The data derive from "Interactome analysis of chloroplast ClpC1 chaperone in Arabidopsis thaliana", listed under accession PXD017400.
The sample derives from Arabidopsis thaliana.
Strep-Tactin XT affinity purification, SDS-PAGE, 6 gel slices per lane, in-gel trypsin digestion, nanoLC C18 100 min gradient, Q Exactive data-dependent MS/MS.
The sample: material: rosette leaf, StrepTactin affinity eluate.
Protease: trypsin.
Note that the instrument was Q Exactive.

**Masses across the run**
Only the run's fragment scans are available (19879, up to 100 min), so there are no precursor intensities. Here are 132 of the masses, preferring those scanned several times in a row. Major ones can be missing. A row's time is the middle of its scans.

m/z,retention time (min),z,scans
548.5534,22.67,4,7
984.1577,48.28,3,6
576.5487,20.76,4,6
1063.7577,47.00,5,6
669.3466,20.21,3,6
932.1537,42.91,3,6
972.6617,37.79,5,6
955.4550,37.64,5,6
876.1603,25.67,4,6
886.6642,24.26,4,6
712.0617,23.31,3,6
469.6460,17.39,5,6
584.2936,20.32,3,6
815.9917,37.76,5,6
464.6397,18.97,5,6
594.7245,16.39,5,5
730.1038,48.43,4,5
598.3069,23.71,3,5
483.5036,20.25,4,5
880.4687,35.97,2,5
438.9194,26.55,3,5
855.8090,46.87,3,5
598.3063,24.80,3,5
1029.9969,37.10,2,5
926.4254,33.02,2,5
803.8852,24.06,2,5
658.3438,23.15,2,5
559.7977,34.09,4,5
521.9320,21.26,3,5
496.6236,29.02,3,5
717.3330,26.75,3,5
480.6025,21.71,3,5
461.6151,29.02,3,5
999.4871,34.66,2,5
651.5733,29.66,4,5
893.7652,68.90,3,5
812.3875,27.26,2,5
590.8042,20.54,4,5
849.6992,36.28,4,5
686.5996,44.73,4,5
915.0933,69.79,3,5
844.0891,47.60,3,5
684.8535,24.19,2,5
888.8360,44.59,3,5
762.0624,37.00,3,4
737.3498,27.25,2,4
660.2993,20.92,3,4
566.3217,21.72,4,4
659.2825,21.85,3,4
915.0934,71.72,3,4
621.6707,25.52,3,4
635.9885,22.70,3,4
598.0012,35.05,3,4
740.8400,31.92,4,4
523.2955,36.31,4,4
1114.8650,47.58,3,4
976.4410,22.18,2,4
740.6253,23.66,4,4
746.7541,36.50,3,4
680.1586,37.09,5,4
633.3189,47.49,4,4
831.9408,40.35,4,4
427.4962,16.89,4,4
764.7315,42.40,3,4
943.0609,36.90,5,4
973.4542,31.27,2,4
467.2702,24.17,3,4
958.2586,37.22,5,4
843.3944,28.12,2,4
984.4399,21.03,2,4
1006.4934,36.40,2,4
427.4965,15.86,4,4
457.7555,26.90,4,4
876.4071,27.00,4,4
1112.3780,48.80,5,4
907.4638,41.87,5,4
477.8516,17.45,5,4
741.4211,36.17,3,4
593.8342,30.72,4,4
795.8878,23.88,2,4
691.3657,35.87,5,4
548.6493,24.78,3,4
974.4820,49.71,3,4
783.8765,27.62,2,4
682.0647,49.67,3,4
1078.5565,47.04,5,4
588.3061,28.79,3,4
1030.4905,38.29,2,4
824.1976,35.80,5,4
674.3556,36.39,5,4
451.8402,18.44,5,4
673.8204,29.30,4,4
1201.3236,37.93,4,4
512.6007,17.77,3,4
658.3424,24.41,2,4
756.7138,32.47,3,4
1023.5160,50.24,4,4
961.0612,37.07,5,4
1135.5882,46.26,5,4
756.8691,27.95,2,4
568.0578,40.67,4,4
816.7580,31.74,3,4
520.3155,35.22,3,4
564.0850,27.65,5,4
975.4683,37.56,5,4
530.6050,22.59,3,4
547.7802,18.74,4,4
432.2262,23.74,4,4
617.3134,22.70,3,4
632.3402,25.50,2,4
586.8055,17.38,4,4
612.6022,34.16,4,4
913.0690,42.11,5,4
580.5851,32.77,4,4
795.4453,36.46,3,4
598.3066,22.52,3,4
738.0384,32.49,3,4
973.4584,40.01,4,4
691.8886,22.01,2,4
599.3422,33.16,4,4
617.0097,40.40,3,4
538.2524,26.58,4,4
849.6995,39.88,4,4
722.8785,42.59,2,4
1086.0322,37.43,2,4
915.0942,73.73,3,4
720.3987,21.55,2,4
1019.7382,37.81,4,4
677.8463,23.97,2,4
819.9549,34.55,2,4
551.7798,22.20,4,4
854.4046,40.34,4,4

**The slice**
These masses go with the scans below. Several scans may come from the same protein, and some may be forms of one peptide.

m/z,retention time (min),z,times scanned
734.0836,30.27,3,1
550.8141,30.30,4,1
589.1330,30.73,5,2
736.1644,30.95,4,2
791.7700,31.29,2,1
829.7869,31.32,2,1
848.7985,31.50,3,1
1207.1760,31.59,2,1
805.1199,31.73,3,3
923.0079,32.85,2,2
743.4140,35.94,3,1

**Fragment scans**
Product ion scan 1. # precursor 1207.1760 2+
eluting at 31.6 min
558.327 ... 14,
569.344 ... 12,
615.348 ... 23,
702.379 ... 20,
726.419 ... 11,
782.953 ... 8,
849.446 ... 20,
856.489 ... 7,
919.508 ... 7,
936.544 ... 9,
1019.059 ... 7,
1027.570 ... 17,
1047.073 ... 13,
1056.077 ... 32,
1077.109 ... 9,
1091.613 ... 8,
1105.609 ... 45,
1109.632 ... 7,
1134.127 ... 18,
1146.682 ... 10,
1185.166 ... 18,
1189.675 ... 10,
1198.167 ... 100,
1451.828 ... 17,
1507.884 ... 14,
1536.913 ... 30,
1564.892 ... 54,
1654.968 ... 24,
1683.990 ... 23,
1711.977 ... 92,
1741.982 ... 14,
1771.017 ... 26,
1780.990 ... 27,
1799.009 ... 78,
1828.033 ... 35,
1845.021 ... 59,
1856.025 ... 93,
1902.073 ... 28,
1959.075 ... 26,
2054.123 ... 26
Ions assigned:
- y6, 558.327
- y7 +G, 615.348
- y8 +S, 702.379
- y9 +F, 849.446
- y18, 1845.021
- y19 +N, 1959.075
- b5, 569.344
- b8 +PNR, 936.544
- b10 +PI, 1146.682
- b13 +ASF, 1451.828
- b13++, 726.419
- b14 +I, 1564.892
- b14++, 782.953
- b15 +F, 1711.977
- b15++, 856.489
- b16 +S, 1799.009
- b17 +G, 1856.025
- b19 +PT, 2054.123
- b19++, 1027.570
- b20++ +G, 1056.077
- b21++ +V, 1105.609
- b22++ +G, 1134.127
- b8-NH3, 919.508
- b16-H2O, 1780.990
- b19-NH3++, 1019.059
- b20-H2O++, 1047.073
- a14, 1536.913
- a16, 1771.017
- a17, 1828.033
- precursor-H2O++, 1198.167
Sequences that fit:
1. VGLK[+57.0215]NPNRPIASFIFSGPTGVGK (0.50)
2. [+57.0215]-VGLKNPNRPIASFIFSGPTGVGK (0.20)
From: Chaperone protein ClpC1, chloroplastic (CLPC1, Q9FI56) (or a close relative), if the peptide is right

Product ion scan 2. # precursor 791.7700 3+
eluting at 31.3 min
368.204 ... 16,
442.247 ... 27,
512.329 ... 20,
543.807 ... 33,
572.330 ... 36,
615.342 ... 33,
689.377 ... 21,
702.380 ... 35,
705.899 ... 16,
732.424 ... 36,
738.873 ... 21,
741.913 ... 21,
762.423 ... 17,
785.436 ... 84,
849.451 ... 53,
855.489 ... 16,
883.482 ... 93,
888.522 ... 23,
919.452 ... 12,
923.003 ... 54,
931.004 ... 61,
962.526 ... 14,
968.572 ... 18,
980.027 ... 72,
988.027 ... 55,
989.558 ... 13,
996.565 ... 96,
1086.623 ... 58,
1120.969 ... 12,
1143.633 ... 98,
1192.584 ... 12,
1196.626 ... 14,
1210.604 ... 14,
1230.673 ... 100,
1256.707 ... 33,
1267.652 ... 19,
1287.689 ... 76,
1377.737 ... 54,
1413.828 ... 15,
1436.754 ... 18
Ions assigned:
- y7, 732.424
- y9 +GV, 888.522
- y10 +T, 989.558
- y11 +P, 1086.623
- y11++, 543.807
- y14 +FSG, 1377.737
- y14++, 689.377
- b3 +PNR, 368.204
- b8, 883.482
- b8++, 442.247
- b9 +I, 996.565
- b10 +F, 1143.633
- b10++, 572.330
- b11 +S, 1230.673
- b12 +G, 1287.689
- a8, 855.489
- a9, 968.572
Sequences that fit:
1. PNRPIASFIFSGPTGVGKSELAK (0.90)
From: Chaperone protein ClpC1, chloroplastic (CLPC1, Q9FI56) (or a close relative)

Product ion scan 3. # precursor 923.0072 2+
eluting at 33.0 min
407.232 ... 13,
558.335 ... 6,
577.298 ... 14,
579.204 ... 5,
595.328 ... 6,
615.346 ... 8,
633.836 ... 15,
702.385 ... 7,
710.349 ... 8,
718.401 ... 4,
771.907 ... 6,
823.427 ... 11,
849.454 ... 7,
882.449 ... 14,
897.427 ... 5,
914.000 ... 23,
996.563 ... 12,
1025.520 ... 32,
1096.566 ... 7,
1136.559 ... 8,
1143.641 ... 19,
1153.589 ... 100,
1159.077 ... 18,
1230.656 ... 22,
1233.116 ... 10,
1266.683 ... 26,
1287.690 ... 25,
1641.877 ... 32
Compared with scan 2, the neutral mass is about 528.29 Da lighter. Recurring here: that scan's b9, b10, b11 and b12. Moved by the same mass: that scan's y11 to 558.335 (y6 here), y14 to 849.454 (y9 here).
Ions assigned:
- y6, 558.335
- y7 +G, 615.346
- y8 +S, 702.385
- y9 +F, 849.454
- b9, 996.563
- b10 +F, 1143.641
- b11 +S, 1230.656
- b12 +G, 1287.690
- b15++ +PTG, 771.907
- b16 +V, 1641.877
- b7-H2O, 718.401
- precursor-H2O++, 914.000
Sequences that fit:
1. PNRPIASFIFSGPTGVGK (0.90)
From: Chaperone protein ClpC1, chloroplastic (CLPC1, Q9FI56) (or a close relative)

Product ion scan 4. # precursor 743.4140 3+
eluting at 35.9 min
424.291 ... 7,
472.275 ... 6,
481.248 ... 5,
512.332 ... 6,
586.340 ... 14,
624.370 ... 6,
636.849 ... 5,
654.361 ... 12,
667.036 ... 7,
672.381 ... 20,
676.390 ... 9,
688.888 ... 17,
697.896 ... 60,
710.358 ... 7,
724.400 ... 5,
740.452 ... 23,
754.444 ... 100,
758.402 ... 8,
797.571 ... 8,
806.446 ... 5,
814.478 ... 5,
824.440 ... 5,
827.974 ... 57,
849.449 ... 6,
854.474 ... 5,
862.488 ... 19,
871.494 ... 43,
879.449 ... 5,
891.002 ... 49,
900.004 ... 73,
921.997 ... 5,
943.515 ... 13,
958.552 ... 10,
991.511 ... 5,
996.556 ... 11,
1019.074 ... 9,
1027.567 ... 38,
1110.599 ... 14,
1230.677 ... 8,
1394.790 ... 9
Ions assigned:
- b12++, 624.370
- b13 +F, 1394.790
- b13++, 697.896
- b14++ +I, 754.444
- b15++ +F, 827.974
- b16++ +S, 871.494
- b17++ +G, 900.004
- b20++ +PTG, 1027.567
- b8-NH3, 862.488
- b9-H2O, 958.552
- b13-H2O++, 688.888
- b17-H2O++, 891.002
Sequences that fit:
1. VGLKNPNRPIASFIFSGPTGVG (0.90)
From: Chaperone protein ClpC1, chloroplastic (CLPC1, Q9FI56) (or a close relative)

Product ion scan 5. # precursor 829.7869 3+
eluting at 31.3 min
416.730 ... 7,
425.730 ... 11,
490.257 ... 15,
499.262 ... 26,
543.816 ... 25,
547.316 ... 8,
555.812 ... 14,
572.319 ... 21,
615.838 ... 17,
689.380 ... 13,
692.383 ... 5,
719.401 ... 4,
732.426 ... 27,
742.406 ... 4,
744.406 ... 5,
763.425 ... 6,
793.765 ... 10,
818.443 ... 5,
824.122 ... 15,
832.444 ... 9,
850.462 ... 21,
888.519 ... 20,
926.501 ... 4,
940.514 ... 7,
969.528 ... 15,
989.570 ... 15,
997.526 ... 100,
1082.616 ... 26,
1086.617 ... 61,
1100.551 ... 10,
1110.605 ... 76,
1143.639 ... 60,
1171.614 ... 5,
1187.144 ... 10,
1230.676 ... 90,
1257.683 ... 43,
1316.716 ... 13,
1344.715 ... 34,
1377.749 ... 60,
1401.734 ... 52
Compared with scan 2, this peptide measures about 114.05 Da heavier. Recurring here: that scan's y7, y9, y10, y11, y11++, y14 and y14++. Moved by the same mass, divided by the ion's charge: scan 2's b8 to 997.526 (b9 here), b8++ to 499.262 (b9++ here), b9 to 1110.605 (b10 here), b10 to 1257.683 (b11 here), b11 to 1344.715 (b12 here).
Ions assigned:
- y5, 547.316
- y7 +GK, 732.426
- y9 +GV, 888.519
- y10 +T, 989.570
- y11 +P, 1086.617
- y11++, 543.816
- y12 +G, 1143.639
- y12++, 572.319
- y13 +S, 1230.676
- y13++, 615.838
- y14 +F, 1377.749
- y14++, 689.380
- y23++, 1187.144
- b6, 692.383
- b7 +A, 763.425
- b8 +S, 850.462
- b8++, 425.730
- b9 +F, 997.526
- b9++, 499.262
- b10 +I, 1110.605
- b10++, 555.812
- b11 +F, 1257.683
- b12 +S, 1344.715
- b13 +G, 1401.734
- b8-H2O, 832.444
- b8-H2O++, 416.730
- b9-H2O++, 490.257
- a9, 969.528
- a10, 1082.616
- a12, 1316.716
- precursor-NH3+++, 824.122
Sequences that fit:
1. NPNRPIASFIFSGPTGVGKSELAK (0.99)
From: Chaperone protein ClpC1, chloroplastic (CLPC1, Q9FI56) (or a close relative)

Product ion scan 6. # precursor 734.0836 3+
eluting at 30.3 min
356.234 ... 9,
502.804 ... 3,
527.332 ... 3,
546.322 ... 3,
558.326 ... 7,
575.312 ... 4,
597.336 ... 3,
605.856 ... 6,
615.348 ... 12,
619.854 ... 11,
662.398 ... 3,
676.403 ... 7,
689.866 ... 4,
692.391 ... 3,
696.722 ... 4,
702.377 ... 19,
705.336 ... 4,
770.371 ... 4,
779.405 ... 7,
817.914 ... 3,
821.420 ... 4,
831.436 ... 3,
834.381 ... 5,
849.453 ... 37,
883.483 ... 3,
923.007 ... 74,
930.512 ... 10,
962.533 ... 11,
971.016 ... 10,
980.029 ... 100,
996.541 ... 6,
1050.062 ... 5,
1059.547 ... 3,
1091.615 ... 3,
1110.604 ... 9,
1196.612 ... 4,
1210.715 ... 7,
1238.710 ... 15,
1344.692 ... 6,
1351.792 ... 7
Compared with scan 3, this peptide measures about 355.23 Da heavier. Recurring here: scan 3's y6, y7, y8 and y9. Moved by the same mass: scan 3's b9 to 1351.792 (b12 here).
Ions assigned:
- y6, 558.326
- y7 +G, 615.348
- y8 +S, 702.377
- y9 +F, 849.453
- y10 +I, 962.533
- y18++, 923.007
- y19++ +N, 980.029
- b3 +LKN, 356.234
- b9++, 502.804
- b10++ +S, 546.322
- b11 +F, 1238.710
- b11++, 619.854
- b12 +I, 1351.792
- b12++, 676.403
- y7-H2O, 597.336
- y9-H2O, 831.436
- y19-H2O++, 971.016
- a11, 1210.715
Sequences that fit:
1. LKNPNRPIASFIFSGPTGVGK (0.90)
From: Chaperone protein ClpC1, chloroplastic (CLPC1, Q9FI56) (or a close relative)

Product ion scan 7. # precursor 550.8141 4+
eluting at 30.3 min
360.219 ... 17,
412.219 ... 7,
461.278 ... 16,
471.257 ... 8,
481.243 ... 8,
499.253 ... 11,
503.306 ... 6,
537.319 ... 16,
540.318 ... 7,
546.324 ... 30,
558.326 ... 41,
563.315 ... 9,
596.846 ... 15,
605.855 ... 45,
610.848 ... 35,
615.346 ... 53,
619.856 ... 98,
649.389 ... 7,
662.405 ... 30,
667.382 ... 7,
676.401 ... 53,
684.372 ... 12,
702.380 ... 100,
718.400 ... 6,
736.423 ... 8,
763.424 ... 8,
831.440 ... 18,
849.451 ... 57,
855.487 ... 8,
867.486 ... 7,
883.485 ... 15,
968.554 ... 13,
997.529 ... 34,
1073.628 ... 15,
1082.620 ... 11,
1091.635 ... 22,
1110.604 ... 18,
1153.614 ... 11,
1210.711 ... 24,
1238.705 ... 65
Same neutral mass as scan 6, at another charge and at about the same time. Shared peaks include that scan's b10++, b11, b11++, b12++, y6, y7, y8 and y9.
Ions assigned:
- y4, 360.219
- y5 +T, 461.278
- y6 +P, 558.326
- y7 +G, 615.346
- y8 +S, 702.380
- y9 +F, 849.451
- b10, 1091.635
- b10++, 546.324
- b11 +F, 1238.705
- b11++, 619.856
- b12++ +I, 676.401
- y6-H2O, 540.318
- y8-H2O, 684.372
- y9-H2O, 831.440
- b10-H2O, 1073.628
- b10-H2O++, 537.319
- b11-H2O++, 610.848
- b12-H2O++, 667.382
- a11, 1210.711
- PTGVG internal, 412.219
Sequences that fit:
1. LKNPNRPIASFIFSGPTGVGK (0.90)
From: Chaperone protein ClpC1, chloroplastic (CLPC1, Q9FI56) (or a close relative)

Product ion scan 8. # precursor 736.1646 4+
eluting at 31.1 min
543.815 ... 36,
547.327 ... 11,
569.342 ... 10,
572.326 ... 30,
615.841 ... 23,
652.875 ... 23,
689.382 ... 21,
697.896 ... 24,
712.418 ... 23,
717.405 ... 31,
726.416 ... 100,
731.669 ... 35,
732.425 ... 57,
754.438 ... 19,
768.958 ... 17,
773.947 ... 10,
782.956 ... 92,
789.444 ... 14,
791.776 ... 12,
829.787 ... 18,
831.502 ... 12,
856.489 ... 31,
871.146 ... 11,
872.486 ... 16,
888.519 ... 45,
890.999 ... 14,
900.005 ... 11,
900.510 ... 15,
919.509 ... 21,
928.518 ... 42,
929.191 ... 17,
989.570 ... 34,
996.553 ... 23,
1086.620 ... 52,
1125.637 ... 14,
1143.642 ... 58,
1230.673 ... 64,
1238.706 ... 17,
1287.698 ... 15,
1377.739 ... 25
Compared with scan 5, this peptide measures about 454.29 Da heavier. The peaks in common include scan 5's y11, y11++, y12, y12++, y13, y13++, y14 and y14++. Moved by the same mass, divided by the ion's charge: scan 5's b8++ to 652.875 (b12++ here), b9++ to 726.416 (b13++ here), b10++ to 782.956 (b14++ here).
Ions assigned:
- y7, 732.425
- y8 +V, 831.502
- y9 +G, 888.519
- y10 +T, 989.570
- y11 +P, 1086.620
- y11++, 543.815
- y12 +G, 1143.642
- y12++, 572.326
- y13 +S, 1230.673
- y13++, 615.841
- y14 +F, 1377.739
- y14++, 689.382
- y23+++, 791.776
- y24+++ +N, 829.787
- y25+++ +K, 872.486
- y27+++ +GL, 929.191
- b5, 569.342
- b12++, 652.875
- b13++ +F, 726.416
- b14++ +I, 782.956
- b15++ +F, 856.489
- b16++ +S, 900.005
- b17++ +G, 928.518
- b25+++, 871.146
- y12-H2O, 1125.637
- b8-NH3, 919.509
- b13-H2O++, 717.405
- b14-H2O++, 773.947
- b16-H2O++, 890.999
- precursor-H2O++++, 731.669
- b16++ iso1, 900.510
Sequences that fit:
1. [+57.0215]-VGLKNPNRPIASFIFSGPTGVGKSELAK (0.55)
2. VGLK[+57.0215]NPNRPIASFIFSGPTGVGKSELAK (0.20)
From: Chaperone protein ClpC1, chloroplastic (CLPC1, Q9FI56) (or a close relative), if the peptide is right

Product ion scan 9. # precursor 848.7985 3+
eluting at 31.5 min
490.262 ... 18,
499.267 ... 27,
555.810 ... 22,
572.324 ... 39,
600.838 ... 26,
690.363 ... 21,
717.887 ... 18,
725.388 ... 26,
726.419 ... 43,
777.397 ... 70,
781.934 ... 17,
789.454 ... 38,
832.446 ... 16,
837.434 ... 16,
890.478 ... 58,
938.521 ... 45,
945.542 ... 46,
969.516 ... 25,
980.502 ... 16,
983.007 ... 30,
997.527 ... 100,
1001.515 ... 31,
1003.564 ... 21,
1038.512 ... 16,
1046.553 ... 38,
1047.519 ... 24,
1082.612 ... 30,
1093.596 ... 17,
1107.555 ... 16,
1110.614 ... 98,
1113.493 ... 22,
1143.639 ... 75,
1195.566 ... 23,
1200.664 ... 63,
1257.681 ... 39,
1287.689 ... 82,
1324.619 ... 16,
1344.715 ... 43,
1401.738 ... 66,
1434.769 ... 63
Ions assigned:
- y7, 789.454
- y9 +GV, 945.542
- y11 +PT, 1143.639
- y11++, 572.324
- y12 +G, 1200.664
- y12++, 600.838
- y13 +S, 1287.689
- y14 +F, 1434.769
- y14++, 717.887
- b9, 997.527
- b9++, 499.267
- b10 +I, 1110.614
- b10++, 555.810
- b11 +F, 1257.681
- b12 +S, 1344.715
- b13 +G, 1401.738
- b8-H2O, 832.446
- b9-NH3, 980.502
- b9-H2O++, 490.262
- a10, 1082.612
Sequences that fit:
1. NPNRPIASFIFSGPTGVGK[+57.0215]SELAK (0.25)
2. NPNRPIASFIFSGPTGVGKSE[+57.0215]LAK (0.10)
From: Chaperone protein ClpC1, chloroplastic (CLPC1, Q9FI56) (or a close relative), if the peptide is right

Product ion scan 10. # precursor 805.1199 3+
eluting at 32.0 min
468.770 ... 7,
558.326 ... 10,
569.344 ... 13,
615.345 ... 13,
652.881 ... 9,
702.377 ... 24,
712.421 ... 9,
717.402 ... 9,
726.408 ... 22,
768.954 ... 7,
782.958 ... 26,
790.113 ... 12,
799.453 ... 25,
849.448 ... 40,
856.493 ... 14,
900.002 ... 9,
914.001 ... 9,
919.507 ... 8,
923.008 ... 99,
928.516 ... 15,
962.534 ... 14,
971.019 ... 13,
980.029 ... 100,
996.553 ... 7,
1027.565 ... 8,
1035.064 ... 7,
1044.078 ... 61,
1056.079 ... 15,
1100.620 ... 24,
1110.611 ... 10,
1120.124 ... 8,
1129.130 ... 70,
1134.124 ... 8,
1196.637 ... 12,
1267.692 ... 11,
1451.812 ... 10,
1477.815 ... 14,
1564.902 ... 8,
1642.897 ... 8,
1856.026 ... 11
Compared with scan 6, this peptide measures about 213.11 Da heavier. Shared peaks include that scan's y6, y7, y8, y9, y10, y18++ and y19++. Shifted by that mass, divided by the ion's charge: scan 6's b3 to 569.344 (b5 here), b10++ to 652.881 (b12++ here), b11 to 1451.812 (b13 here), b11++ to 726.408 (b13++ here), b12 to 1564.902 (b14 here).
Ions assigned:
- y6, 558.326
- y7 +G, 615.345
- y8 +S, 702.377
- y9 +F, 849.448
- y10 +I, 962.534
- y12 +SF, 1196.637
- y15 +PIA, 1477.815
- y18++ +PNR, 923.008
- y19++ +N, 980.029
- y20++ +K, 1044.078
- y21++ +L, 1100.620
- y22++ +G, 1129.130
- b5, 569.344
- b8++ +PNR, 468.770
- b12++, 652.881
- b13 +F, 1451.812
- b13++, 726.408
- b14 +I, 1564.902
- b14++, 782.958
- b15++ +F, 856.493
- b16++ +S, 900.002
- b17 +G, 1856.026
- b17++, 928.516
- b19++ +PT, 1027.565
- b20++ +G, 1056.079
- b22++ +VG, 1134.124
- y18-H2O++, 914.001
- y19-H2O++, 971.019
- y20-H2O++, 1035.064
- y22-H2O++, 1120.124
- b8-NH3, 919.507
- b13-H2O++, 717.402
Sequences that fit:
1. [+57.0215]-VGLKNPNRPIASFIFSGPTGVGK (0.80)
From: Chaperone protein ClpC1, chloroplastic (CLPC1, Q9FI56) (or a close relative), if the peptide is right

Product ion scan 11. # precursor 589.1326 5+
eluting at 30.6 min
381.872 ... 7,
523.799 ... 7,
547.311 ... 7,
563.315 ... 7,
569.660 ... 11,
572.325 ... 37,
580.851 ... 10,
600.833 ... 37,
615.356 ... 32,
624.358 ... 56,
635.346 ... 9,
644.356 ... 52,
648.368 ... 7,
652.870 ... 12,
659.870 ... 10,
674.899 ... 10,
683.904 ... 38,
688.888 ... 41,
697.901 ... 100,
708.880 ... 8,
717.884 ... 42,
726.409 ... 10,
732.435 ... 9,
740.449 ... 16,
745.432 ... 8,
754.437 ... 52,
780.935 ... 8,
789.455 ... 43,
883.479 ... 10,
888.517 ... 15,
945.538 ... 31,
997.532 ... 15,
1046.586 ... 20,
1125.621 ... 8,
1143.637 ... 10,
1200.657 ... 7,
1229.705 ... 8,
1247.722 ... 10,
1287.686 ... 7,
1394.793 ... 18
Ions assigned:
- y5, 547.311
- y6 +K[+57.0215], 732.435
- y7 +G, 789.455
- y8 +V, 888.517
- y9 +G, 945.538
- y10 +T, 1046.586
- y10++, 523.799
- y11 +P, 1143.637
- y11++, 572.325
- y12 +G, 1200.657
- y12++, 600.833
- y13 +S, 1287.686
- y13++, 644.356
- y14++ +F, 717.884
- b11++, 580.851
- b12 +S, 1247.722
- b12++, 624.358
- b13 +F, 1394.793
- b13++, 697.901
- b14++ +I, 754.437
- y11-H2O, 1125.621
- y11-H2O++, 563.315
- y13-H2O++, 635.346
- y14-H2O++, 708.880
- b12-H2O, 1229.705
- b12-H2O++, 615.356
- b13-H2O++, 688.888
- b14-H2O++, 745.432
Sequences that fit:
1. VGLKNPNRPIASFIFSGPTGVGK[+57.0215]SELAK (0.35)
From: Chaperone protein ClpC1, chloroplastic (CLPC1, Q9FI56) (or a close relative), if the peptide is right

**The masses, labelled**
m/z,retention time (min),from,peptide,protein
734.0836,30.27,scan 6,LKNPNRPIASFIFSGPTGVGK,CLPC1 (or a close relative)
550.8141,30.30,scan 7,LKNPNRPIASFIFSGPTGVGK,CLPC1 (or a close relative)
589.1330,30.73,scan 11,VGLKNPNRPIASFIFSGPTGVGK[+57.0215]SELAK (only a guess),"CLPC1 (or a close relative), if the peptide is right"
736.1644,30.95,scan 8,[+57.0215]-VGLKNPNRPIASFIFSGPTGVGKSELAK (uncertain),"CLPC1 (or a close relative), if the peptide is right"
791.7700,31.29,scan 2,PNRPIASFIFSGPTGVGKSELAK,CLPC1 (or a close relative)
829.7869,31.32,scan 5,NPNRPIASFIFSGPTGVGKSELAK,CLPC1 (or a close relative)
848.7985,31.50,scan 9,NPNRPIASFIFSGPTGVGK[+57.0215]SELAK (only a guess),"CLPC1 (or a close relative), if the peptide is right"
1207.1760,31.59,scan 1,VGLK[+57.0215]NPNRPIASFIFSGPTGVGK (only a guess),"CLPC1 (or a close relative), if the peptide is right"
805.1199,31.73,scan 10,[+57.0215]-VGLKNPNRPIASFIFSGPTGVGK (uncertain),"CLPC1 (or a close relative), if the peptide is right"
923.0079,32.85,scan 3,PNRPIASFIFSGPTGVGK,CLPC1 (or a close relative)
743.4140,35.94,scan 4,VGLKNPNRPIASFIFSGPTGVG,CLPC1 (or a close relative)

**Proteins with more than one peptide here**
- Scans 2, 3, 4, 5, 6 and 7: 5 peptides of Chaperone protein ClpC1, chloroplastic (CLPC1, Q9FI56). These scans cover residues 629-656 of its 929 residues. Each could also come from a close relative. Scans 1, 8, 9, 10 and 11 may belong here too.